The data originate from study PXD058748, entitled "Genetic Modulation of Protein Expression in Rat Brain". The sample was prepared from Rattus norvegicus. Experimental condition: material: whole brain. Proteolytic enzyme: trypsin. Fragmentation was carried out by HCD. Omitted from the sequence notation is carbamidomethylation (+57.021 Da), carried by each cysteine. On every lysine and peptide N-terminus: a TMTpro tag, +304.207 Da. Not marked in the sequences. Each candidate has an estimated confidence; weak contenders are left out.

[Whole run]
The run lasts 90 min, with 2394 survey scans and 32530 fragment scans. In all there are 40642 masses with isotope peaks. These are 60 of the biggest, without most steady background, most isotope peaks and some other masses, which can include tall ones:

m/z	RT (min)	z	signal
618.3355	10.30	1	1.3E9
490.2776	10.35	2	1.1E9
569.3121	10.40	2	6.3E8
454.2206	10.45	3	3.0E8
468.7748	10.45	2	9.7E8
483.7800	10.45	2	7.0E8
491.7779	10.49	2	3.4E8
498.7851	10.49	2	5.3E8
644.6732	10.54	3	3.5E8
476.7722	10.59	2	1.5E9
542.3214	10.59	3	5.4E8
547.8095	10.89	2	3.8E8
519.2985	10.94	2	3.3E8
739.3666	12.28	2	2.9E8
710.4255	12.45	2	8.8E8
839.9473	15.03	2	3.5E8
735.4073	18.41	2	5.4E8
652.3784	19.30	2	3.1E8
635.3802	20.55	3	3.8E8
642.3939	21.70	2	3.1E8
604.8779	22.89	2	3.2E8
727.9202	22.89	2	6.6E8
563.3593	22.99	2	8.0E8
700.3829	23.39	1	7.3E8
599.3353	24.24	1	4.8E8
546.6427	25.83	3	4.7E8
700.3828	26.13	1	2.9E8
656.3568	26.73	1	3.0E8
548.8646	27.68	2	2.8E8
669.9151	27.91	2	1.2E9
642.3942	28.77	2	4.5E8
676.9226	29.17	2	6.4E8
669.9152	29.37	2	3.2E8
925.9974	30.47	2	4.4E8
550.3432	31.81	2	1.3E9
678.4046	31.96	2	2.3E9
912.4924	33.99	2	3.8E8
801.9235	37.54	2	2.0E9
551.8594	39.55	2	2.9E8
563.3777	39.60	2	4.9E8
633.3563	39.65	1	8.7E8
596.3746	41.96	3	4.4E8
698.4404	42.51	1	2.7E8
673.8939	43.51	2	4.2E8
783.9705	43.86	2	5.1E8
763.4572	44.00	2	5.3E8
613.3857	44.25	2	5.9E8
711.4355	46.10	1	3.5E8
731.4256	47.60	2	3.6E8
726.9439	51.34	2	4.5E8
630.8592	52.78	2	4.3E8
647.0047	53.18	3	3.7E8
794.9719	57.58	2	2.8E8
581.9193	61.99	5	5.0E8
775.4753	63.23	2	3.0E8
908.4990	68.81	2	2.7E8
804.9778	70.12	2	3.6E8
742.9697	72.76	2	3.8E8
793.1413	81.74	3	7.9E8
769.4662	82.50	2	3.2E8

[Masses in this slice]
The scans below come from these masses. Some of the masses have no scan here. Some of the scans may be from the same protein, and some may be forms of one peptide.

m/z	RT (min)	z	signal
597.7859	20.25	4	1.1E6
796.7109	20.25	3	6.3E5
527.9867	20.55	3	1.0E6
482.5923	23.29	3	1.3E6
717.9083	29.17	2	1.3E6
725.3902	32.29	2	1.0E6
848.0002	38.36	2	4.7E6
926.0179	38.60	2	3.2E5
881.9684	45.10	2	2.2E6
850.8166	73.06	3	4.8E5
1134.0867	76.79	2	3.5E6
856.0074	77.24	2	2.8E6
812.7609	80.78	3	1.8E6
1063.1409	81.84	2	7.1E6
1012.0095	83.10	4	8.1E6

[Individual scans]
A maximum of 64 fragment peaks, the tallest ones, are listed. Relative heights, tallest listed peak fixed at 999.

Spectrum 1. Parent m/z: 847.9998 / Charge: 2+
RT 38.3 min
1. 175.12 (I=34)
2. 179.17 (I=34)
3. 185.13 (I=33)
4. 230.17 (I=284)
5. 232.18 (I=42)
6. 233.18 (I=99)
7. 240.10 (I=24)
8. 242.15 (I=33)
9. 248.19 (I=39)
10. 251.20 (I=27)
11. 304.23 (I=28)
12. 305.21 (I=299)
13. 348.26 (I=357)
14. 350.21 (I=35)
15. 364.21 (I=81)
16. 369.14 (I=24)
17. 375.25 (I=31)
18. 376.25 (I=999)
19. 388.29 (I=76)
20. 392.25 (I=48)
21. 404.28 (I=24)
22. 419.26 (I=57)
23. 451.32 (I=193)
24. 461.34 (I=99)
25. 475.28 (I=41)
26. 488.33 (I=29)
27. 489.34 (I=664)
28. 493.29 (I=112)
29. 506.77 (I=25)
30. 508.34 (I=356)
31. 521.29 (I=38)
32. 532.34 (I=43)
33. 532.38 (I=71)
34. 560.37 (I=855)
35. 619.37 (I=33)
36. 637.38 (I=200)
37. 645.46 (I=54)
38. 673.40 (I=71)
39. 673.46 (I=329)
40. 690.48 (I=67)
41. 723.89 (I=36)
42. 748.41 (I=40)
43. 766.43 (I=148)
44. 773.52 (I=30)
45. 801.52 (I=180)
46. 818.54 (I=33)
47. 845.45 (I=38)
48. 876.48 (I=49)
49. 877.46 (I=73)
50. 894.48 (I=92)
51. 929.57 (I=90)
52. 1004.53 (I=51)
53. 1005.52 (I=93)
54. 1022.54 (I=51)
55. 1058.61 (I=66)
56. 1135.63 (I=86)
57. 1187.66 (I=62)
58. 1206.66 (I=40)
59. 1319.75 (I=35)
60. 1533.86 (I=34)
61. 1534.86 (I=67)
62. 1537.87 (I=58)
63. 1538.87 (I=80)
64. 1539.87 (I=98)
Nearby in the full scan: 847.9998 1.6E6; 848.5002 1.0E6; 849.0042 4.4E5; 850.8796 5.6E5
Best hit: ALALQQEEGK (prob. 0.99)
Ion assignments:
1. 175.12 (I=34) unknown
2. 179.17 (I=34) unknown
3. 185.13 (I=33) int. LA
4. 230.17 (I=284) unknown
5. 232.18 (I=42) unknown
6. 233.18 (I=99) unknown
7. 240.10 (I=24) unknown
8. 242.15 (I=33) int. LQ
9. 248.19 (I=39) unknown
10. 251.20 (I=27) unknown
11. 304.23 (I=28) unknown
12. 305.21 (I=299) cleaved tag
13. 348.26 (I=357) a1
14. 350.21 (I=35) unknown
15. 364.21 (I=81) unknown
16. 369.14 (I=24) unknown
17. 375.25 (I=31) unknown
18. 376.25 (I=999) b1
19. 388.29 (I=76) unknown
20. 392.25 (I=48) unknown
21. 404.28 (I=24) unknown
22. 419.26 (I=57) unknown
23. 451.32 (I=193) y1
24. 461.34 (I=99) a2
25. 475.28 (I=41) unknown
26. 488.33 (I=29) unknown
27. 489.34 (I=664) b2
28. 493.29 (I=112) unknown
29. 506.77 (I=25) unknown
30. 508.34 (I=356) y2
31. 521.29 (I=38) unknown
32. 532.34 (I=43) unknown
33. 532.38 (I=71) a3
34. 560.37 (I=855) b3
35. 619.37 (I=33) y3-18
36. 637.38 (I=200) y3
37. 645.46 (I=54) a4
38. 673.40 (I=71) unknown
39. 673.46 (I=329) b4
40. 690.48 (I=67) unknown
41. 723.89 (I=36) unknown
42. 748.41 (I=40) y4-18
43. 766.43 (I=148) y4
44. 773.52 (I=30) a5
45. 801.52 (I=180) b5
46. 818.54 (I=33) unknown
47. 845.45 (I=38) unknown
48. 876.48 (I=49) y5-18
49. 877.46 (I=73) y5-17
50. 894.48 (I=92) y5
51. 929.57 (I=90) b6
52. 1004.53 (I=51) y6-18
53. 1005.52 (I=93) y6-17
54. 1022.54 (I=51) y6
55. 1058.61 (I=66) b7
56. 1135.63 (I=86) y7
57. 1187.66 (I=62) b8
58. 1206.66 (I=40) y8
59. 1319.75 (I=35) y9
60. 1533.86 (I=34) unknown
61. 1534.86 (I=67) unknown
62. 1537.87 (I=58) unknown
63. 1538.87 (I=80) unknown
64. 1539.87 (I=98) unknown

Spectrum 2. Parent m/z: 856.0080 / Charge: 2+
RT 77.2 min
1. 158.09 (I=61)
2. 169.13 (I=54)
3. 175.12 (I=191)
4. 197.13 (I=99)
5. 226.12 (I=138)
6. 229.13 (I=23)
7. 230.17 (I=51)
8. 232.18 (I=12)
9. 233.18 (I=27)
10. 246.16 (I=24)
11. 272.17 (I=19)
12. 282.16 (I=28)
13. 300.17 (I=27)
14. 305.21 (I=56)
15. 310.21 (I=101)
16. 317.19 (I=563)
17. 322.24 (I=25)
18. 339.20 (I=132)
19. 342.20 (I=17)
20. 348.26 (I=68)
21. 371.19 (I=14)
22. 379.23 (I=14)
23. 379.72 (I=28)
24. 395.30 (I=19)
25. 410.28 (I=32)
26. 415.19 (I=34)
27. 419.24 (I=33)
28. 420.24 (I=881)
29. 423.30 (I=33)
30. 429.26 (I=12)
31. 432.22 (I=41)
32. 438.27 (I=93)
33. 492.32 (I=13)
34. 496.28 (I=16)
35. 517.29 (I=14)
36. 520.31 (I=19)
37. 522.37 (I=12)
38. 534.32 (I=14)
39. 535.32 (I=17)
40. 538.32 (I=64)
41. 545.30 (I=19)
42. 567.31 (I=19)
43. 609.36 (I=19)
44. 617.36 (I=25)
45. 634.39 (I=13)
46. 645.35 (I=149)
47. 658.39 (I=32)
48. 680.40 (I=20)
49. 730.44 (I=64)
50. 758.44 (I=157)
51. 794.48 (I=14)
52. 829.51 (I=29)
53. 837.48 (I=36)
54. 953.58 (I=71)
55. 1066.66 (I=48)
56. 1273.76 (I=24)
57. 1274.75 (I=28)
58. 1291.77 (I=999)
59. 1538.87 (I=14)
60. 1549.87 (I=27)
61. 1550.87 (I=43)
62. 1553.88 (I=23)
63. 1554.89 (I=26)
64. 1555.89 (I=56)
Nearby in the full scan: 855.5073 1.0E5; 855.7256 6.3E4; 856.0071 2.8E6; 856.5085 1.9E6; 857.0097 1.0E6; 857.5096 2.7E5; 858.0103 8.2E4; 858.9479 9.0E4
Best hit: DPQLVPVLIDAAR (prob. 0.99)
Ion assignments:
1. 158.09 (I=61) y1-17
2. 169.13 (I=54) int. VP-28
3. 175.12 (I=191) y1
4. 197.13 (I=99) int. VP
5. 226.12 (I=138) int. PQ
6. 229.13 (I=23) y2-17
7. 230.17 (I=51) unknown
8. 232.18 (I=12) unknown
9. 233.18 (I=27) unknown
10. 246.16 (I=24) y2
11. 272.17 (I=19) unknown
12. 282.16 (I=28) unknown
13. 300.17 (I=27) y3-17
14. 305.21 (I=56) cleaved tag
15. 310.21 (I=101) int. LVP
16. 317.19 (I=563) y3
17. 322.24 (I=25) unknown
18. 339.20 (I=132) int. PQL
19. 342.20 (I=17) int. LID
20. 348.26 (I=68) unknown
21. 371.19 (I=14) int. IDAA
22. 379.23 (I=14) y7^2+
23. 379.72 (I=28) unknown
24. 395.30 (I=19) unknown
25. 410.28 (I=32) unknown
26. 415.19 (I=34) y4-17
27. 419.24 (I=33) unknown
28. 420.24 (I=881) b1
29. 423.30 (I=33) int. PVLI
30. 429.26 (I=12) unknown
31. 432.22 (I=41) y4
32. 438.27 (I=93) int. PQLV
33. 492.32 (I=13) unknown
34. 496.28 (I=16) unknown
35. 517.29 (I=14) b2
36. 520.31 (I=19) unknown
37. 522.37 (I=12) unknown
38. 534.32 (I=14) unknown
39. 535.32 (I=17) int. PQLVP
40. 538.32 (I=64) int. PVLID
41. 545.30 (I=19) y5
42. 567.31 (I=19) unknown
43. 609.36 (I=19) int. PVLIDA
44. 617.36 (I=25) a3
45. 634.39 (I=13) int. PQLVPV
46. 645.35 (I=149) b3
47. 658.39 (I=32) y6
48. 680.40 (I=20) unknown
49. 730.44 (I=64) a4
50. 758.44 (I=157) b4
51. 794.48 (I=14) unknown
52. 829.51 (I=29) unknown
53. 837.48 (I=36) y8-17
54. 953.58 (I=71) y9
55. 1066.66 (I=48) y10
56. 1273.76 (I=24) y12-18
57. 1274.75 (I=28) y12-17
58. 1291.77 (I=999) y12
59. 1538.87 (I=14) unknown
60. 1549.87 (I=27) unknown
61. 1550.87 (I=43) unknown
62. 1553.88 (I=23) unknown
63. 1554.89 (I=26) unknown
64. 1555.89 (I=56) unknown

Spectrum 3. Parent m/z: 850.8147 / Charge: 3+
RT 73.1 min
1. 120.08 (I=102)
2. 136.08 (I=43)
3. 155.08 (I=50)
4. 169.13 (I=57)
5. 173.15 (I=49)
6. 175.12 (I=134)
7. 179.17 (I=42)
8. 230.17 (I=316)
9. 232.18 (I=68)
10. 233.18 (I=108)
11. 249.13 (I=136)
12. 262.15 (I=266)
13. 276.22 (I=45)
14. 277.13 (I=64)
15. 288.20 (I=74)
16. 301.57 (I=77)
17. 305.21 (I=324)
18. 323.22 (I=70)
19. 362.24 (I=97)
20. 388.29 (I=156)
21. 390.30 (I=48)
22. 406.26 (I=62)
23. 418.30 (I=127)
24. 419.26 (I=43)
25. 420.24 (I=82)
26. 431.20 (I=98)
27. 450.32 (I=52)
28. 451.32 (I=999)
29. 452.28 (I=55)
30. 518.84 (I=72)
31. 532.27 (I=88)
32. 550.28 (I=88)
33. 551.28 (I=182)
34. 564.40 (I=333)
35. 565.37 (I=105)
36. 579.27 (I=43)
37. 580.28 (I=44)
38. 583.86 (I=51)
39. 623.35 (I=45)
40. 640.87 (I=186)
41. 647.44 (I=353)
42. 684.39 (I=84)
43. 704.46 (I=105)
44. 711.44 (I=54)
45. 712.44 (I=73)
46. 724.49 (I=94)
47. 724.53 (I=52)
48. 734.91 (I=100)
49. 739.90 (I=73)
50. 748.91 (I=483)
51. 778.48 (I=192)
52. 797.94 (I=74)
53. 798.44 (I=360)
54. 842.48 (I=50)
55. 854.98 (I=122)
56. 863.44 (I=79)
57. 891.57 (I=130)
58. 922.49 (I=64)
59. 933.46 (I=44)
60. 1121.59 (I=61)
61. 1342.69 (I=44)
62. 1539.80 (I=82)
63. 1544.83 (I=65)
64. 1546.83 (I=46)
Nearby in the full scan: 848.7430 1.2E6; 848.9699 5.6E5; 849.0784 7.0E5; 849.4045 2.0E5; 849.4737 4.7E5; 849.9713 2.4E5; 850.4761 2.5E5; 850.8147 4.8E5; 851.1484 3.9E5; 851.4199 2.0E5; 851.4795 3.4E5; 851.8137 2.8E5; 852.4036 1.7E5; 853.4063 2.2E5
Best hit: GKIEEDSEVLMM[+15.9949]IK (prob. 0.95)
Ion assignments:
1. 120.08 (I=102) unknown
2. 136.08 (I=43) unknown
3. 155.08 (I=50) unknown
4. 169.13 (I=57) unknown
5. 173.15 (I=49) unknown
6. 175.12 (I=134) unknown
7. 179.17 (I=42) unknown
8. 230.17 (I=316) unknown
9. 232.18 (I=68) unknown
10. 233.18 (I=108) unknown
11. 249.13 (I=136) unknown
12. 262.15 (I=266) unknown
13. 276.22 (I=45) unknown
14. 277.13 (I=64) unknown
15. 288.20 (I=74) unknown
16. 301.57 (I=77) unknown
17. 305.21 (I=324) cleaved tag
18. 323.22 (I=70) unknown
19. 362.24 (I=97) b1
20. 388.29 (I=156) unknown
21. 390.30 (I=48) unknown
22. 406.26 (I=62) unknown
23. 418.30 (I=127) unknown
24. 419.26 (I=43) unknown
25. 420.24 (I=82) unknown
26. 431.20 (I=98) unknown
27. 450.32 (I=52) unknown
28. 451.32 (I=999) y1
29. 452.28 (I=55) unknown
30. 518.84 (I=72) b4^2+
31. 532.27 (I=88) unknown
32. 550.28 (I=88) unknown
33. 551.28 (I=182) unknown
34. 564.40 (I=333) y2
35. 565.37 (I=105) unknown
36. 579.27 (I=43) unknown
37. 580.28 (I=44) unknown
38. 583.86 (I=51) unknown
39. 623.35 (I=45) unknown
40. 640.87 (I=186) b6^2+
41. 647.44 (I=353) y3-64
42. 684.39 (I=84) b7^2+
43. 704.46 (I=105) unknown
44. 711.44 (I=54) y3
45. 712.44 (I=73) unknown
46. 724.49 (I=94) unknown
47. 724.53 (I=52) unknown
48. 734.91 (I=100) unknown
49. 739.90 (I=73) b8-18^2+
50. 748.91 (I=483) b8^2+
51. 778.48 (I=192) y4-64
52. 797.94 (I=74) unknown
53. 798.44 (I=360) b9^2+
54. 842.48 (I=50) y4
55. 854.98 (I=122) b10^2+
56. 863.44 (I=79) unknown
57. 891.57 (I=130) y5-64
58. 922.49 (I=64) unknown
59. 933.46 (I=44) unknown
60. 1121.59 (I=61) unknown
61. 1342.69 (I=44) unknown
62. 1539.80 (I=82) unknown
63. 1544.83 (I=65) unknown
64. 1546.83 (I=46) unknown

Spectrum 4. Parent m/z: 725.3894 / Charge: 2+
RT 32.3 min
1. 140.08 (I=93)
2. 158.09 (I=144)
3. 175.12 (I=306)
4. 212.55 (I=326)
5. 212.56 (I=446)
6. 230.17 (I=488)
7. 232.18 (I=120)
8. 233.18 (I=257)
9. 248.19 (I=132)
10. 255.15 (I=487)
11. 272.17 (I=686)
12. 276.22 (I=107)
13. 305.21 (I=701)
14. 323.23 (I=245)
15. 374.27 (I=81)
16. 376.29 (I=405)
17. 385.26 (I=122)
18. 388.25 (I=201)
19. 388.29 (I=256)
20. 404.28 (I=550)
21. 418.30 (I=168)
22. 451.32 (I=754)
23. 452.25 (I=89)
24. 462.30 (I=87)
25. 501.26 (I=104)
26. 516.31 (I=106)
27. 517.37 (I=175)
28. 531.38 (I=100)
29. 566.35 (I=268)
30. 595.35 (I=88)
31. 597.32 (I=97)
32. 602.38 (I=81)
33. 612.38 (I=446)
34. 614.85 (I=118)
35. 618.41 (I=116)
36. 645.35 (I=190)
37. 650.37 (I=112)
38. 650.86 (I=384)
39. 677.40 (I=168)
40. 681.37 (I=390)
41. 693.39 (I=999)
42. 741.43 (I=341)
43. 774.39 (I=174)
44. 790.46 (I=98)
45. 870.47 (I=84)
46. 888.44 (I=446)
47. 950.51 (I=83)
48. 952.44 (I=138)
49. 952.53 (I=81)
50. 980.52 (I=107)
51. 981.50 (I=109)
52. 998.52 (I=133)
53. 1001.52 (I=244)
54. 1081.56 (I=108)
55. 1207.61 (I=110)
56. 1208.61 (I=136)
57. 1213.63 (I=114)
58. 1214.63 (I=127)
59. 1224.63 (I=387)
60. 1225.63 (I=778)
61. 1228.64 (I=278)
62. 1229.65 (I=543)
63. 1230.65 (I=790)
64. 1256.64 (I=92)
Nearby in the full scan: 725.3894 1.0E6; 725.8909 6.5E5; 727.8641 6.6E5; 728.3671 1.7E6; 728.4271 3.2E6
Best hit: M[+15.9949]QEENLIPR (prob. 0.99)
Ion assignments:
1. 140.08 (I=93) unknown
2. 158.09 (I=144) y1-17
3. 175.12 (I=306) y1
4. 212.55 (I=326) unknown
5. 212.56 (I=446) unknown
6. 230.17 (I=488) unknown
7. 232.18 (I=120) unknown
8. 233.18 (I=257) unknown
9. 248.19 (I=132) unknown
10. 255.15 (I=487) y2-17
11. 272.17 (I=686) y2
12. 276.22 (I=107) unknown
13. 305.21 (I=701) cleaved tag
14. 323.23 (I=245) unknown
15. 374.27 (I=81) unknown
16. 376.29 (I=405) unknown
17. 385.26 (I=122) y3
18. 388.25 (I=201) unknown
19. 388.29 (I=256) unknown
20. 404.28 (I=550) unknown
21. 418.30 (I=168) unknown
22. 451.32 (I=754) unknown
23. 452.25 (I=89) b1
24. 462.30 (I=87) unknown
25. 501.26 (I=104) unknown
26. 516.31 (I=106) b2-64
27. 517.37 (I=175) unknown
28. 531.38 (I=100) unknown
29. 566.35 (I=268) unknown
30. 595.35 (I=88) y5-17
31. 597.32 (I=97) unknown
32. 602.38 (I=81) unknown
33. 612.38 (I=446) y5
34. 614.85 (I=118) unknown
35. 618.41 (I=116) unknown
36. 645.35 (I=190) b3-64
37. 650.37 (I=112) unknown
38. 650.86 (I=384) unknown
39. 677.40 (I=168) unknown
40. 681.37 (I=390) unknown
41. 693.39 (I=999) precursor-64^2+
42. 741.43 (I=341) y6
43. 774.39 (I=174) b4-64
44. 790.46 (I=98) unknown
45. 870.47 (I=84) y7
46. 888.44 (I=446) b5-64
47. 950.51 (I=83) unknown
48. 952.44 (I=138) b5
49. 952.53 (I=81) unknown
50. 980.52 (I=107) y8-18
51. 981.50 (I=109) y8-17
52. 998.52 (I=133) y8
53. 1001.52 (I=244) b6-64
54. 1081.56 (I=108) unknown
55. 1207.61 (I=110) unknown
56. 1208.61 (I=136) unknown
57. 1213.63 (I=114) unknown
58. 1214.63 (I=127) unknown
59. 1224.63 (I=387) unknown
60. 1225.63 (I=778) unknown
61. 1228.64 (I=278) unknown
62. 1229.65 (I=543) unknown
63. 1230.65 (I=790) unknown
64. 1256.64 (I=92) unknown

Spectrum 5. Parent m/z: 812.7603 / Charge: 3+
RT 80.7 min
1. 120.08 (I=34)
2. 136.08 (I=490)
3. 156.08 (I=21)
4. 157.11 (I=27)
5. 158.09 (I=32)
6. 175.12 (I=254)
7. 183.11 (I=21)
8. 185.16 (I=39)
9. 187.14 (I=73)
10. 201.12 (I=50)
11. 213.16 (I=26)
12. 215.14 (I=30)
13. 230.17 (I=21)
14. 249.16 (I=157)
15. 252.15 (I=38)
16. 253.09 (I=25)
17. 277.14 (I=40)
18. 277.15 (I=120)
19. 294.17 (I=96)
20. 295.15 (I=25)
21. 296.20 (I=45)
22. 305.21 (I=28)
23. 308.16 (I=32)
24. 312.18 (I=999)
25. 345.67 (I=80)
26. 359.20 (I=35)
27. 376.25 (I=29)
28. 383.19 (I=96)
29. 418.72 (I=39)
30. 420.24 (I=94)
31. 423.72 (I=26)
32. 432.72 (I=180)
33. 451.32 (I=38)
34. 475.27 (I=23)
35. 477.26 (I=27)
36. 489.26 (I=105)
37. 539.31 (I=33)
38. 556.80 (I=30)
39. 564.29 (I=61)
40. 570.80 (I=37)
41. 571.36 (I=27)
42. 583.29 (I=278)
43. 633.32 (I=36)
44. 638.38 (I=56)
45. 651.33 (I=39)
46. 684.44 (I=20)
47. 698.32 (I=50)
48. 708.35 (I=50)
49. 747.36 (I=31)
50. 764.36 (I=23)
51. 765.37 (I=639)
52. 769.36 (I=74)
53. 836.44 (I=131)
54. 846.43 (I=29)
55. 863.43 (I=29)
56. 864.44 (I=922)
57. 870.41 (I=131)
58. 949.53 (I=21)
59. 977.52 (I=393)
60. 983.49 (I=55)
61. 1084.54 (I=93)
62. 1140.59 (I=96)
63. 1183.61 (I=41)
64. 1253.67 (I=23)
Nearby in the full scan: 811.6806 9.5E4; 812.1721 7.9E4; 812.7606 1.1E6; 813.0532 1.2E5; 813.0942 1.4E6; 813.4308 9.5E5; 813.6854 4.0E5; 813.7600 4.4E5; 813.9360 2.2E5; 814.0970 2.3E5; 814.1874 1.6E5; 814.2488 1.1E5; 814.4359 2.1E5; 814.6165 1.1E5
Best hit: DGSSGGVIYLVTITADGVDHR (prob. 0.99)
Ion assignments:
1. 120.08 (I=34) unknown
2. 136.08 (I=490) immonium Y
3. 156.08 (I=21) unknown
4. 157.11 (I=27) y1-18
5. 158.09 (I=32) y1-17
6. 175.12 (I=254) y1
7. 183.11 (I=21) int. VT-18
8. 185.16 (I=39) int. VI-28
9. 187.14 (I=73) int. TI-28
10. 201.12 (I=50) int. VT
11. 213.16 (I=26) int. VI
12. 215.14 (I=30) int. TI
13. 230.17 (I=21) unknown
14. 249.16 (I=157) int. IY-28
15. 252.15 (I=38) unknown
16. 253.09 (I=25) int. DH
17. 277.14 (I=40) unknown
18. 277.15 (I=120) int. IY
19. 294.17 (I=96) y2-18
20. 295.15 (I=25) y2-17
21. 296.20 (I=45) unknown
22. 305.21 (I=28) cleaved tag
23. 308.16 (I=32) unknown
24. 312.18 (I=999) y2
25. 345.67 (I=80) unknown
26. 359.20 (I=35) unknown
27. 376.25 (I=29) unknown
28. 383.19 (I=96) unknown
29. 418.72 (I=39) unknown
30. 420.24 (I=94) b1
31. 423.72 (I=26) unknown
32. 432.72 (I=180) unknown
33. 451.32 (I=38) unknown
34. 475.27 (I=23) unknown
35. 477.26 (I=27) b2
36. 489.26 (I=105) unknown
37. 539.31 (I=33) unknown
38. 556.80 (I=30) unknown
39. 564.29 (I=61) b3
40. 570.80 (I=37) unknown
41. 571.36 (I=27) unknown
42. 583.29 (I=278) y5
43. 633.32 (I=36) b4-18
44. 638.38 (I=56) unknown
45. 651.33 (I=39) b4
46. 684.44 (I=20) unknown
47. 698.32 (I=50) y6
48. 708.35 (I=50) b5
49. 747.36 (I=31) b6-18
50. 764.36 (I=23) unknown
51. 765.37 (I=639) b6
52. 769.36 (I=74) y7
53. 836.44 (I=131) a7
54. 846.43 (I=29) b7-18
55. 863.43 (I=29) unknown
56. 864.44 (I=922) b7
57. 870.41 (I=131) y8
58. 949.53 (I=21) a8
59. 977.52 (I=393) b8
60. 983.49 (I=55) y9
61. 1084.54 (I=93) y10
62. 1140.59 (I=96) b9
63. 1183.61 (I=41) y11
64. 1253.67 (I=23) b10

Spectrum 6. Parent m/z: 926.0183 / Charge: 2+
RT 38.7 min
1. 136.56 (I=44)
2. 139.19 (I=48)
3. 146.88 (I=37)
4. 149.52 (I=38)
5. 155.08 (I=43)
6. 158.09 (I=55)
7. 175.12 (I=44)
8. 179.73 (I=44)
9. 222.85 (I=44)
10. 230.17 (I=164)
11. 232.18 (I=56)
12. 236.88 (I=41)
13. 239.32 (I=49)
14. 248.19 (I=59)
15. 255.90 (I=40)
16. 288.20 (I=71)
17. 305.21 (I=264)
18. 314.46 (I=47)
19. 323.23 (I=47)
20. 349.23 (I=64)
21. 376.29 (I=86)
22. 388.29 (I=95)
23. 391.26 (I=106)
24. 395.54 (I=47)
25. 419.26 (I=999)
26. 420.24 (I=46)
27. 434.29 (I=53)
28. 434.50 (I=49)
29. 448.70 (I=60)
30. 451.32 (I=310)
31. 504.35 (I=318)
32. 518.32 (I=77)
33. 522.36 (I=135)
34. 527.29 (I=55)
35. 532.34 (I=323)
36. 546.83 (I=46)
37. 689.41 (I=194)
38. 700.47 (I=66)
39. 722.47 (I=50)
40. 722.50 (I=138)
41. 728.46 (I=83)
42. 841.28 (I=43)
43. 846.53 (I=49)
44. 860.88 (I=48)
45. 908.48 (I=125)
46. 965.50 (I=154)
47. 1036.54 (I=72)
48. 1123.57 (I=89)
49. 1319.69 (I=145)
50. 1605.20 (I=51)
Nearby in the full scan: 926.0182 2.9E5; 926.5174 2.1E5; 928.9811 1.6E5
Best hit: NIPVSAGPCEAK (prob. 0.99)
Ion assignments:
1. 136.56 (I=44) unknown
2. 139.19 (I=48) unknown
3. 146.88 (I=37) unknown
4. 149.52 (I=38) unknown
5. 155.08 (I=43) int. GP
6. 158.09 (I=55) unknown
7. 175.12 (I=44) unknown
8. 179.73 (I=44) unknown
9. 222.85 (I=44) unknown
10. 230.17 (I=164) unknown
11. 232.18 (I=56) unknown
12. 236.88 (I=41) unknown
13. 239.32 (I=49) unknown
14. 248.19 (I=59) unknown
15. 255.90 (I=40) unknown
16. 288.20 (I=71) unknown
17. 305.21 (I=264) cleaved tag
18. 314.46 (I=47) unknown
19. 323.23 (I=47) unknown
20. 349.23 (I=64) unknown
21. 376.29 (I=86) unknown
22. 388.29 (I=95) unknown
23. 391.26 (I=106) a1
24. 395.54 (I=47) unknown
25. 419.26 (I=999) b1
26. 420.24 (I=46) unknown
27. 434.29 (I=53) y1-17
28. 434.50 (I=49) unknown
29. 448.70 (I=60) unknown
30. 451.32 (I=310) y1
31. 504.35 (I=318) a2
32. 518.32 (I=77) unknown
33. 522.36 (I=135) y2
34. 527.29 (I=55) unknown
35. 532.34 (I=323) b2
36. 546.83 (I=46) unknown
37. 689.41 (I=194) unknown
38. 700.47 (I=66) a4
39. 722.47 (I=50) unknown
40. 722.50 (I=138) unknown
41. 728.46 (I=83) b4
42. 841.28 (I=43) unknown
43. 846.53 (I=49) unknown
44. 860.88 (I=48) unknown
45. 908.48 (I=125) y5
46. 965.50 (I=154) y6
47. 1036.54 (I=72) y7
48. 1123.57 (I=89) y8
49. 1319.69 (I=145) y10
50. 1605.20 (I=51) unknown

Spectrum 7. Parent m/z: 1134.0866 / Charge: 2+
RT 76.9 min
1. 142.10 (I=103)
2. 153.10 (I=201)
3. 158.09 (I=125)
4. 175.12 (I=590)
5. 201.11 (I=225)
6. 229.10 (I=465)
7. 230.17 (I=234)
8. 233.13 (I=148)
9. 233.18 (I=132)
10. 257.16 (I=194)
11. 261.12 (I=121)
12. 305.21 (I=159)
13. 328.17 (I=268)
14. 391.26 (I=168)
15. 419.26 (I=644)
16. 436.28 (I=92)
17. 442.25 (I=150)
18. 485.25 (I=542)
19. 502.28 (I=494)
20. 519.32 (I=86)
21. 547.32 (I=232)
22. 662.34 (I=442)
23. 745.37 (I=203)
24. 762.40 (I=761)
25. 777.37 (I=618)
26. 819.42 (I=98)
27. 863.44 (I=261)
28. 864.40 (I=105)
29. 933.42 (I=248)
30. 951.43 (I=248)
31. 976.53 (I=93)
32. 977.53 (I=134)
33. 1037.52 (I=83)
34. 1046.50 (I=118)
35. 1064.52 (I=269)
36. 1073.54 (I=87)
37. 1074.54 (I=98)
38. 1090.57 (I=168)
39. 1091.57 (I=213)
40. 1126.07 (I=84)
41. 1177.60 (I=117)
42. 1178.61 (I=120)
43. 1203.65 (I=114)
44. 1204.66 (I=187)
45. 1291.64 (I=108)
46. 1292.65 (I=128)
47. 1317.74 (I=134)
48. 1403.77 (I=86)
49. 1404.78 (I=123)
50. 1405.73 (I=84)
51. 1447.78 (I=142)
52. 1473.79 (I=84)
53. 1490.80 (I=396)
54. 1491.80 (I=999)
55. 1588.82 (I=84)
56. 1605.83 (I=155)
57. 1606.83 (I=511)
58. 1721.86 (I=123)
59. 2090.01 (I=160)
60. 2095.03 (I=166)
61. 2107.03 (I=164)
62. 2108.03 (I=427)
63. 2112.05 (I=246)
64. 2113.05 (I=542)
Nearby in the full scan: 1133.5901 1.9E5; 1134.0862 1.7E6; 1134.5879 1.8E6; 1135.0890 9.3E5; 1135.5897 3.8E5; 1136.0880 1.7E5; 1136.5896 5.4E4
Best hit: NQDDSSLLNLTPYPMVR (prob. 0.99)
Ion assignments:
1. 142.10 (I=103) unknown
2. 153.10 (I=201) unknown
3. 158.09 (I=125) y1-17
4. 175.12 (I=590) y1
5. 201.11 (I=225) int. PM-28
6. 229.10 (I=465) int. PM
7. 230.17 (I=234) unknown
8. 233.13 (I=148) int. PY-28
9. 233.18 (I=132) unknown
10. 257.16 (I=194) y2-17
11. 261.12 (I=121) int. PY
12. 305.21 (I=159) cleaved tag
13. 328.17 (I=268) int. PMV
14. 391.26 (I=168) a1
15. 419.26 (I=644) b1
16. 436.28 (I=92) unknown
17. 442.25 (I=150) unknown
18. 485.25 (I=542) y4-17
19. 502.28 (I=494) y4
20. 519.32 (I=86) a2
21. 547.32 (I=232) b2
22. 662.34 (I=442) b3
23. 745.37 (I=203) y6-17
24. 762.40 (I=761) y6
25. 777.37 (I=618) b4
26. 819.42 (I=98) unknown
27. 863.44 (I=261) y7
28. 864.40 (I=105) b5
29. 933.42 (I=248) b6-18
30. 951.43 (I=248) b6
31. 976.53 (I=93) y8
32. 977.53 (I=134) unknown
33. 1037.52 (I=83) unknown
34. 1046.50 (I=118) b7-18
35. 1064.52 (I=269) b7
36. 1073.54 (I=87) y9-17
37. 1074.54 (I=98) y9-17 13C
38. 1090.57 (I=168) y9
39. 1091.57 (I=213) y9 13C
40. 1126.07 (I=84) unknown
41. 1177.60 (I=117) b8
42. 1178.61 (I=120) b8 13C
43. 1203.65 (I=114) y10
44. 1204.66 (I=187) unknown
45. 1291.64 (I=108) b9
46. 1292.65 (I=128) b9 13C
47. 1317.74 (I=134) unknown
48. 1403.77 (I=86) y12
49. 1404.78 (I=123) y12 13C
50. 1405.73 (I=84) unknown
51. 1447.78 (I=142) unknown
52. 1473.79 (I=84) y13-17
53. 1490.80 (I=396) y13
54. 1491.80 (I=999) unknown
55. 1588.82 (I=84) y14-17
56. 1605.83 (I=155) y14
57. 1606.83 (I=511) unknown
58. 1721.86 (I=123) unknown
59. 2090.01 (I=160) unknown
60. 2095.03 (I=166) unknown
61. 2107.03 (I=164) unknown
62. 2108.03 (I=427) unknown
63. 2112.05 (I=246) unknown
64. 2113.05 (I=542) unknown

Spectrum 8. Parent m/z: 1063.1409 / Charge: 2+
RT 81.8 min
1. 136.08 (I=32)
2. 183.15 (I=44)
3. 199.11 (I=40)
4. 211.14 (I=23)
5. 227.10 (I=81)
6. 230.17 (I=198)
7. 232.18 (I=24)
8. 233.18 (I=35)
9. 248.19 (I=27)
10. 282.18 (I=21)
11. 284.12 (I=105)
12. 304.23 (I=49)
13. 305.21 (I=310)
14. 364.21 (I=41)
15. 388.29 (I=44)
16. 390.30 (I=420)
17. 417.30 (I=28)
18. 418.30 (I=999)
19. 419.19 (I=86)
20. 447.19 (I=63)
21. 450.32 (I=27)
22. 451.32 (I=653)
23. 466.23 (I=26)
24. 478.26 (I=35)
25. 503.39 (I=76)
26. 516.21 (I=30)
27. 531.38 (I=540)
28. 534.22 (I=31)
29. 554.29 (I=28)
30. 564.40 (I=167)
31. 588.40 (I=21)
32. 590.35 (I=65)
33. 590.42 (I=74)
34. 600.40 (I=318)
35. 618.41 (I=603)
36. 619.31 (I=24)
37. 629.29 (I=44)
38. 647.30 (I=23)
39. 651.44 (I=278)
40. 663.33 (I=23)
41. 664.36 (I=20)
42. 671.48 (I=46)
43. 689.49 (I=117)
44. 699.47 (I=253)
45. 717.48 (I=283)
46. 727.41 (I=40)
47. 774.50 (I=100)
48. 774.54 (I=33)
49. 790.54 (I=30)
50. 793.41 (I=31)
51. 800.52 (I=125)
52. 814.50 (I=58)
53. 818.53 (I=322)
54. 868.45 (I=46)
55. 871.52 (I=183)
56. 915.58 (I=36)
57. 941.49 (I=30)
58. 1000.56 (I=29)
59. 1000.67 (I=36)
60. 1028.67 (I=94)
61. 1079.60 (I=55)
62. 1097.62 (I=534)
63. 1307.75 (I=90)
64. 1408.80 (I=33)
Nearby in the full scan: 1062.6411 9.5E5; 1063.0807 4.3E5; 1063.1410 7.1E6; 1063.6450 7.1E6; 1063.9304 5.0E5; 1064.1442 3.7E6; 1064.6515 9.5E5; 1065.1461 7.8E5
Best hit: LLSVTPIPEGYSIK (prob. 0.99)
Ion assignments:
1. 136.08 (I=32) immonium Y
2. 183.15 (I=44) int. PI-28
3. 199.11 (I=40) int. TP
4. 211.14 (I=23) int. PI
5. 227.10 (I=81) int. PE
6. 230.17 (I=198) unknown
7. 232.18 (I=24) unknown
8. 233.18 (I=35) unknown
9. 248.19 (I=27) unknown
10. 282.18 (I=21) unknown
11. 284.12 (I=105) int. PEG
12. 304.23 (I=49) unknown
13. 305.21 (I=310) cleaved tag
14. 364.21 (I=41) unknown
15. 388.29 (I=44) unknown
16. 390.30 (I=420) a1
17. 417.30 (I=28) unknown
18. 418.30 (I=999) b1
19. 419.19 (I=86) unknown
20. 447.19 (I=63) int. PEGY
21. 450.32 (I=27) unknown
22. 451.32 (I=653) y1
23. 466.23 (I=26) unknown
24. 478.26 (I=35) unknown
25. 503.39 (I=76) a2
26. 516.21 (I=30) unknown
27. 531.38 (I=540) b2
28. 534.22 (I=31) int. PEGYS
29. 554.29 (I=28) unknown
30. 564.40 (I=167) y2
31. 588.40 (I=21) unknown
32. 590.35 (I=65) unknown
33. 590.42 (I=74) a3
34. 600.40 (I=318) b3-18
35. 618.41 (I=603) b3
36. 619.31 (I=24) unknown
37. 629.29 (I=44) unknown
38. 647.30 (I=23) int. PEGYSI
39. 651.44 (I=278) y3
40. 663.33 (I=23) unknown
41. 664.36 (I=20) unknown
42. 671.48 (I=46) unknown
43. 689.49 (I=117) a4
44. 699.47 (I=253) b4-18
45. 717.48 (I=283) b4
46. 727.41 (I=40) unknown
47. 774.50 (I=100) unknown
48. 774.54 (I=33) unknown
49. 790.54 (I=30) a5
50. 793.41 (I=31) unknown
51. 800.52 (I=125) b5-18
52. 814.50 (I=58) y4
53. 818.53 (I=322) b5
54. 868.45 (I=46) unknown
55. 871.52 (I=183) y5
56. 915.58 (I=36) b6
57. 941.49 (I=30) unknown
58. 1000.56 (I=29) y6
59. 1000.67 (I=36) a7
60. 1028.67 (I=94) b7
61. 1079.60 (I=55) y7-18
62. 1097.62 (I=534) y7
63. 1307.75 (I=90) y9
64. 1408.80 (I=33) y10

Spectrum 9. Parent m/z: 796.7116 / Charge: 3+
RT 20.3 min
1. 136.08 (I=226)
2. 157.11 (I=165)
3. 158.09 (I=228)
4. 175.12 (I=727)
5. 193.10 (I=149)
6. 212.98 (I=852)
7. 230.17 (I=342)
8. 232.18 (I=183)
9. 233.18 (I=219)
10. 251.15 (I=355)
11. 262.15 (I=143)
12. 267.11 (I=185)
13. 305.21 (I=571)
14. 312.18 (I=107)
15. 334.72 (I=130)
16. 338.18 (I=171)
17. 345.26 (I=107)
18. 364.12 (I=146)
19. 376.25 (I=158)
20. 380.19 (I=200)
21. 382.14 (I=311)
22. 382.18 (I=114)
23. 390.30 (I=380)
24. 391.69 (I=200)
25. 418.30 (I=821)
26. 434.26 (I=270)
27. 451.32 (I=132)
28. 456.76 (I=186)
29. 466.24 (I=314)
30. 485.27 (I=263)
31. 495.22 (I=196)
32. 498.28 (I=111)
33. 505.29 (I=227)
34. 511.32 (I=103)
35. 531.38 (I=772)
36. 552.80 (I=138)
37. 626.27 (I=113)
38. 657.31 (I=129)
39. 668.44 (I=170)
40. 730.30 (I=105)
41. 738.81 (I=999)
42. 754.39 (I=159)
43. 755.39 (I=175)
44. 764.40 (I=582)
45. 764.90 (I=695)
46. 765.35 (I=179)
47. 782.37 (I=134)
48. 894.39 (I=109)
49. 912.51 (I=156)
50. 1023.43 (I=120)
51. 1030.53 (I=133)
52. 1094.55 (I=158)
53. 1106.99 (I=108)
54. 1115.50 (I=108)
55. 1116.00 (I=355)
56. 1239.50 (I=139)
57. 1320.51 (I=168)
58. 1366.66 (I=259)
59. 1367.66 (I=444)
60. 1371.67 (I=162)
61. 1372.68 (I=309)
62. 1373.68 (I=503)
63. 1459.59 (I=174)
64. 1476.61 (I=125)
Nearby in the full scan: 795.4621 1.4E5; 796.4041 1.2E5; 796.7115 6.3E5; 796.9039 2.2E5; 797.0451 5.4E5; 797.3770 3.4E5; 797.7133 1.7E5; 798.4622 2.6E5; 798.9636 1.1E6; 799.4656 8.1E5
Best hit: IIHEDGYSEEECRQYR (prob. 0.99)
Ion assignments:
1. 136.08 (I=226) immonium Y
2. 157.11 (I=165) y1-18
3. 158.09 (I=228) y1-17
4. 175.12 (I=727) y1
5. 193.10 (I=149) unknown
6. 212.98 (I=852) unknown
7. 230.17 (I=342) unknown
8. 232.18 (I=183) unknown
9. 233.18 (I=219) unknown
10. 251.15 (I=355) int. IH
11. 262.15 (I=143) unknown
12. 267.11 (I=185) int. HE
13. 305.21 (I=571) cleaved tag
14. 312.18 (I=107) unknown
15. 334.72 (I=130) b3^2+
16. 338.18 (I=171) y2
17. 345.26 (I=107) unknown
18. 364.12 (I=146) int. HED-18
19. 376.25 (I=158) unknown
20. 380.19 (I=200) int. IHE
21. 382.14 (I=311) int. HED
22. 382.18 (I=114) unknown
23. 390.30 (I=380) a1
24. 391.69 (I=200) y5^2+
25. 418.30 (I=821) b1
26. 434.26 (I=270) unknown
27. 451.32 (I=132) unknown
28. 456.76 (I=186) b5^2+
29. 466.24 (I=314) y3
30. 485.27 (I=263) b6^2+
31. 495.22 (I=196) int. IHED
32. 498.28 (I=111) unknown
33. 505.29 (I=227) unknown
34. 511.32 (I=103) unknown
35. 531.38 (I=772) b2
36. 552.80 (I=138) unknown
37. 626.27 (I=113) unknown
38. 657.31 (I=129) unknown
39. 668.44 (I=170) b3
40. 730.30 (I=105) y11-17^2+
41. 738.81 (I=999) y11^2+
42. 754.39 (I=159) unknown
43. 755.39 (I=175) unknown
44. 764.40 (I=582) unknown
45. 764.90 (I=695) unknown
46. 765.35 (I=179) y5-17
47. 782.37 (I=134) y5
48. 894.39 (I=109) y6-17
49. 912.51 (I=156) b5
50. 1023.43 (I=120) y7-17
51. 1030.53 (I=133) unknown
52. 1094.55 (I=158) unknown
53. 1106.99 (I=108) unknown
54. 1115.50 (I=108) unknown
55. 1116.00 (I=355) unknown
56. 1239.50 (I=139) y9-17
57. 1320.51 (I=168) unknown
58. 1366.66 (I=259) unknown
59. 1367.66 (I=444) unknown
60. 1371.67 (I=162) unknown
61. 1372.68 (I=309) unknown
62. 1373.68 (I=503) unknown
63. 1459.59 (I=174) y11-17
64. 1476.61 (I=125) y11

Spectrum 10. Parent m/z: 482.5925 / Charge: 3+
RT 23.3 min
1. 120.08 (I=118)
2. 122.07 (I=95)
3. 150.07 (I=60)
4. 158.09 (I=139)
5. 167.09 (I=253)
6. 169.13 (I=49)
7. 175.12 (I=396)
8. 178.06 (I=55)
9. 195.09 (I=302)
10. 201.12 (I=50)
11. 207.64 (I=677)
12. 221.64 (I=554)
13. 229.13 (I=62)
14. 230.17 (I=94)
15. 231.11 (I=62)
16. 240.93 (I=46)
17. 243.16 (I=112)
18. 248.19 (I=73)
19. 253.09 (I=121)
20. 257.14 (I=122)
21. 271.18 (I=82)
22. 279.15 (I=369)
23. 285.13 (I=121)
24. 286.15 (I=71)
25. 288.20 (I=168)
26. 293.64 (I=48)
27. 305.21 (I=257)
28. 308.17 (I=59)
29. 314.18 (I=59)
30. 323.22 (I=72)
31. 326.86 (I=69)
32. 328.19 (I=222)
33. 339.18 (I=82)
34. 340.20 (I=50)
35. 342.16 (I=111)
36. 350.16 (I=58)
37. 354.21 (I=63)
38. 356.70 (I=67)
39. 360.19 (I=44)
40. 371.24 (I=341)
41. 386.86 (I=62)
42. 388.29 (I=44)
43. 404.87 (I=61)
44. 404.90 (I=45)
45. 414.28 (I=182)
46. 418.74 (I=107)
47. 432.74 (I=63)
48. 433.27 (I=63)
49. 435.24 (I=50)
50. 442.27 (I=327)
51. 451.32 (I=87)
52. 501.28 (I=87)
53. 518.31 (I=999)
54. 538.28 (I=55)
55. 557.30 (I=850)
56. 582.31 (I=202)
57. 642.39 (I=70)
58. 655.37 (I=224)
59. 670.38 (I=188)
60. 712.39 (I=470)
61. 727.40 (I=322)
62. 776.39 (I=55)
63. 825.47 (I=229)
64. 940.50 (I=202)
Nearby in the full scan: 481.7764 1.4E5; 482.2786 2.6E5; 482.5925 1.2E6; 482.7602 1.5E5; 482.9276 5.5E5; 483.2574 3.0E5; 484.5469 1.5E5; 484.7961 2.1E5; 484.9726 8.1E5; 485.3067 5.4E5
Best hit: HDLGHFM[+15.9949]LR (prob. 0.99)
Ion assignments:
1. 120.08 (I=118) immonium F
2. 122.07 (I=95) unknown
3. 150.07 (I=60) unknown
4. 158.09 (I=139) y1-17
5. 167.09 (I=253) unknown
6. 169.13 (I=49) unknown
7. 175.12 (I=396) y1
8. 178.06 (I=55) unknown
9. 195.09 (I=302) unknown
10. 201.12 (I=50) unknown
11. 207.64 (I=677) unknown
12. 221.64 (I=554) b1^2+
13. 229.13 (I=62) unknown
14. 230.17 (I=94) unknown
15. 231.11 (I=62) unknown
16. 240.93 (I=46) unknown
17. 243.16 (I=112) unknown
18. 248.19 (I=73) unknown
19. 253.09 (I=121) unknown
20. 257.14 (I=122) unknown
21. 271.18 (I=82) y2-17
22. 279.15 (I=369) b2^2+
23. 285.13 (I=121) unknown
24. 286.15 (I=71) unknown
25. 288.20 (I=168) y2
26. 293.64 (I=48) unknown
27. 305.21 (I=257) cleaved tag
28. 308.17 (I=59) int. LGH
29. 314.18 (I=59) unknown
30. 323.22 (I=72) unknown
31. 326.86 (I=69) unknown
32. 328.19 (I=222) y5-64^2+
33. 339.18 (I=82) unknown
34. 340.20 (I=50) unknown
35. 342.16 (I=111) int. GHF
36. 350.16 (I=58) unknown
37. 354.21 (I=63) unknown
38. 356.70 (I=67) unknown
39. 360.19 (I=44) y5^2+
40. 371.24 (I=341) y3-64
41. 386.86 (I=62) unknown
42. 388.29 (I=44) unknown
43. 404.87 (I=61) unknown
44. 404.90 (I=45) unknown
45. 414.28 (I=182) a1
46. 418.74 (I=107) unknown
47. 432.74 (I=63) b5^2+
48. 433.27 (I=63) unknown
49. 435.24 (I=50) y3
50. 442.27 (I=327) b1
51. 451.32 (I=87) unknown
52. 501.28 (I=87) unknown
53. 518.31 (I=999) y4-64
54. 538.28 (I=55) unknown
55. 557.30 (I=850) b2
56. 582.31 (I=202) y4
57. 642.39 (I=70) a3
58. 655.37 (I=224) y5-64
59. 670.38 (I=188) b3
60. 712.39 (I=470) y6-64
61. 727.40 (I=322) b4
62. 776.39 (I=55) y6
63. 825.47 (I=229) y7-64
64. 940.50 (I=202) y8-64

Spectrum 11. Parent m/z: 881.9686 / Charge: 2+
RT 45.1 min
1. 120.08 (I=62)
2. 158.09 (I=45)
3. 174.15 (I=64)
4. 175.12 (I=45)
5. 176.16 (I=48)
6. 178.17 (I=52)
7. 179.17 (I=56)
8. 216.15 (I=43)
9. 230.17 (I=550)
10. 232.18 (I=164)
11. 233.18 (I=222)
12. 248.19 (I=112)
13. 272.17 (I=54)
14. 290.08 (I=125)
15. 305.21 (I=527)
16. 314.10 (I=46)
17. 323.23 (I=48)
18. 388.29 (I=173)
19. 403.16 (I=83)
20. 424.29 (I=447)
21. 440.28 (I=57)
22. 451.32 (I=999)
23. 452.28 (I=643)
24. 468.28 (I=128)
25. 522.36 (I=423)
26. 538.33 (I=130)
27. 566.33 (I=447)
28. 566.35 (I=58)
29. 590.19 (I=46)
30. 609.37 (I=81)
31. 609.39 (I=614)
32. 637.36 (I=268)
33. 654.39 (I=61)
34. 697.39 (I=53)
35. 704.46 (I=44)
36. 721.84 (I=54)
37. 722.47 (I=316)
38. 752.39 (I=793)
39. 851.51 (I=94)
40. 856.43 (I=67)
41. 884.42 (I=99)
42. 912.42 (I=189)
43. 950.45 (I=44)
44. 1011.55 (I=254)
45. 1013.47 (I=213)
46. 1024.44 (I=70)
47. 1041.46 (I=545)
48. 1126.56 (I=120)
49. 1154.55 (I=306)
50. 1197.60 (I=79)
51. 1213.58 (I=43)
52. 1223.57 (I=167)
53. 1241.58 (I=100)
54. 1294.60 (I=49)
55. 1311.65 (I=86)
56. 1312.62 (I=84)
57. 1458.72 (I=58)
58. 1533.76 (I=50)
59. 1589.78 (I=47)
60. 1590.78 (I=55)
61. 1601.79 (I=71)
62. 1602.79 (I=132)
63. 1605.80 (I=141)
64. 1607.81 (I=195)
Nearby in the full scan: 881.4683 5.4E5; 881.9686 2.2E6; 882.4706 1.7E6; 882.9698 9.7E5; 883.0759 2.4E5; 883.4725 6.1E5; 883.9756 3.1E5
Best hit: FNADCELSAK (prob. 0.99)
Ion assignments:
1. 120.08 (I=62) immonium F
2. 158.09 (I=45) unknown
3. 174.15 (I=64) unknown
4. 175.12 (I=45) unknown
5. 176.16 (I=48) unknown
6. 178.17 (I=52) unknown
7. 179.17 (I=56) unknown
8. 216.15 (I=43) unknown
9. 230.17 (I=550) unknown
10. 232.18 (I=164) unknown
11. 233.18 (I=222) unknown
12. 248.19 (I=112) unknown
13. 272.17 (I=54) unknown
14. 290.08 (I=125) int. CE
15. 305.21 (I=527) cleaved tag
16. 314.10 (I=46) unknown
17. 323.23 (I=48) unknown
18. 388.29 (I=173) unknown
19. 403.16 (I=83) int. CEL
20. 424.29 (I=447) a1
21. 440.28 (I=57) unknown
22. 451.32 (I=999) y1
23. 452.28 (I=643) b1
24. 468.28 (I=128) unknown
25. 522.36 (I=423) y2
26. 538.33 (I=130) a2
27. 566.33 (I=447) b2
28. 566.35 (I=58) unknown
29. 590.19 (I=46) unknown
30. 609.37 (I=81) a3
31. 609.39 (I=614) y3
32. 637.36 (I=268) b3
33. 654.39 (I=61) unknown
34. 697.39 (I=53) unknown
35. 704.46 (I=44) y4-18
36. 721.84 (I=54) unknown
37. 722.47 (I=316) y4
38. 752.39 (I=793) b4
39. 851.51 (I=94) y5
40. 856.43 (I=67) unknown
41. 884.42 (I=99) a5
42. 912.42 (I=189) b5
43. 950.45 (I=44) unknown
44. 1011.55 (I=254) y6
45. 1013.47 (I=213) a6
46. 1024.44 (I=70) b6-17
47. 1041.46 (I=545) b6
48. 1126.56 (I=120) unknown
49. 1154.55 (I=306) b7
50. 1197.60 (I=79) y8
51. 1213.58 (I=43) a8
52. 1223.57 (I=167) b8-18
53. 1241.58 (I=100) b8
54. 1294.60 (I=49) b9-18
55. 1311.65 (I=86) y9
56. 1312.62 (I=84) b9
57. 1458.72 (I=58) unknown
58. 1533.76 (I=50) unknown
59. 1589.78 (I=47) unknown
60. 1590.78 (I=55) unknown
61. 1601.79 (I=71) unknown
62. 1602.79 (I=132) unknown
63. 1605.80 (I=141) unknown
64. 1607.81 (I=195) unknown

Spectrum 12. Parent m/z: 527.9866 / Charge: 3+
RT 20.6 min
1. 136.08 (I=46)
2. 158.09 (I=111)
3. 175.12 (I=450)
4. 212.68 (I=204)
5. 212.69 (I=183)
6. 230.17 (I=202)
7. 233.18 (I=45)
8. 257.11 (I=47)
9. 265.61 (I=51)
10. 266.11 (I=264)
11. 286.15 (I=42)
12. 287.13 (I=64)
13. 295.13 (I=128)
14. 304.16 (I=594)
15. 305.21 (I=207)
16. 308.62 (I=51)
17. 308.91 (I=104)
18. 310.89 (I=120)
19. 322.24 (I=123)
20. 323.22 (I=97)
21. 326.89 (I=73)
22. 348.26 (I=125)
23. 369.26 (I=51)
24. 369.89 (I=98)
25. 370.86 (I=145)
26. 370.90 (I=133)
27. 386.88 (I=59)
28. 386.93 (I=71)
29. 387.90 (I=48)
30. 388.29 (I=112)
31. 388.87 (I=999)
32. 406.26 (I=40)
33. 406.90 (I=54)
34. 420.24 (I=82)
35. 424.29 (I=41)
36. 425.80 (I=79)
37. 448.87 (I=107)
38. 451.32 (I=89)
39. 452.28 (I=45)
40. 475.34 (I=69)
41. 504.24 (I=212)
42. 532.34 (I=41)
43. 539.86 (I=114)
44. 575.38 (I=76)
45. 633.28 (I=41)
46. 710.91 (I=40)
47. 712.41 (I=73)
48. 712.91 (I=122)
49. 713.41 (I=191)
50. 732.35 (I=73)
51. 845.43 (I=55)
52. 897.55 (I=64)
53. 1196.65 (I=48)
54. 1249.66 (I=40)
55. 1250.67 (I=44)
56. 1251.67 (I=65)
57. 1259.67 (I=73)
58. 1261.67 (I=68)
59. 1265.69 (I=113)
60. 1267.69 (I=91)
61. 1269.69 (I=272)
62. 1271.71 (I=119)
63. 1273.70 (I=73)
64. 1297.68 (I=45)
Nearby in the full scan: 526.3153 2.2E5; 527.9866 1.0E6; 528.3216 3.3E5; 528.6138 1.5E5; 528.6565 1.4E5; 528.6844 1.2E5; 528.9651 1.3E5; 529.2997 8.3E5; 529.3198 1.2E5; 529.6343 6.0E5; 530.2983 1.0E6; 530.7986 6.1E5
Best hit: KLVEAEER (prob. 0.99)
Ion assignments:
1. 136.08 (I=46) unknown
2. 158.09 (I=111) y1-17
3. 175.12 (I=450) y1
4. 212.68 (I=204) unknown
5. 212.69 (I=183) unknown
6. 230.17 (I=202) unknown
7. 233.18 (I=45) unknown
8. 257.11 (I=47) unknown
9. 265.61 (I=51) unknown
10. 266.11 (I=264) unknown
11. 286.15 (I=42) y2-18
12. 287.13 (I=64) y2-17
13. 295.13 (I=128) unknown
14. 304.16 (I=594) y2
15. 305.21 (I=207) cleaved tag
16. 308.62 (I=51) unknown
17. 308.91 (I=104) unknown
18. 310.89 (I=120) unknown
19. 322.24 (I=123) unknown
20. 323.22 (I=97) unknown
21. 326.89 (I=73) unknown
22. 348.26 (I=125) unknown
23. 369.26 (I=51) b1^2+
24. 369.89 (I=98) unknown
25. 370.86 (I=145) unknown
26. 370.90 (I=133) unknown
27. 386.88 (I=59) unknown
28. 386.93 (I=71) unknown
29. 387.90 (I=48) unknown
30. 388.29 (I=112) unknown
31. 388.87 (I=999) unknown
32. 406.26 (I=40) unknown
33. 406.90 (I=54) unknown
34. 420.24 (I=82) unknown
35. 424.29 (I=41) unknown
36. 425.80 (I=79) b2^2+
37. 448.87 (I=107) unknown
38. 451.32 (I=89) unknown
39. 452.28 (I=45) unknown
40. 475.34 (I=69) b3^2+
41. 504.24 (I=212) y4
42. 532.34 (I=41) unknown
43. 539.86 (I=114) b4^2+
44. 575.38 (I=76) b5^2+
45. 633.28 (I=41) y5
46. 710.91 (I=40) unknown
47. 712.41 (I=73) unknown
48. 712.91 (I=122) unknown
49. 713.41 (I=191) unknown
50. 732.35 (I=73) y6
51. 845.43 (I=55) y7
52. 897.55 (I=64) unknown
53. 1196.65 (I=48) unknown
54. 1249.66 (I=40) unknown
55. 1250.67 (I=44) unknown
56. 1251.67 (I=65) unknown
57. 1259.67 (I=73) unknown
58. 1261.67 (I=68) unknown
59. 1265.69 (I=113) unknown
60. 1267.69 (I=91) unknown
61. 1269.69 (I=272) unknown
62. 1271.71 (I=119) unknown
63. 1273.70 (I=73) unknown
64. 1297.68 (I=45) unknown

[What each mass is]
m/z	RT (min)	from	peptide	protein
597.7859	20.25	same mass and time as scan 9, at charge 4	IIHEDGYSEEECRQYR	Gnai2
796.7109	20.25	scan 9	IIHEDGYSEEECRQYR	Gnai2
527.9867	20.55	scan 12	KLVEAEER	Cit
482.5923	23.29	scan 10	HDLGHFM[+15.9949]LR	Blvrb
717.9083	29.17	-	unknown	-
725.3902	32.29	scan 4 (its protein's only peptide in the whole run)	M[+15.9949]QEENLIPR	Lrpprc (rests on one peptide)
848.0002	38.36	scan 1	ALALQQEEGK	Bcs1l
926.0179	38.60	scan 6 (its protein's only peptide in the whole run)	NIPVSAGPCEAK	Inpp5d (rests on one peptide)
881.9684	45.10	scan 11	FNADCELSAK	Mtx3
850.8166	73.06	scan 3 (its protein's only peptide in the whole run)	GKIEEDSEVLMM[+15.9949]IK	Cuta (rests on one peptide)
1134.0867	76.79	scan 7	NQDDSSLLNLTPYPMVR	Rgs7bp
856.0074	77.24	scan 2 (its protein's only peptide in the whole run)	DPQLVPVLIDAAR	Nsdhl (rests on one peptide)
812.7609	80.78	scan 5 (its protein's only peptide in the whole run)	DGSSGGVIYLVTITADGVDHR	Psmb9 (rests on one peptide)
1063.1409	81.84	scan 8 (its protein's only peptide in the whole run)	LLSVTPIPEGYSIK	Adissp (rests on one peptide)
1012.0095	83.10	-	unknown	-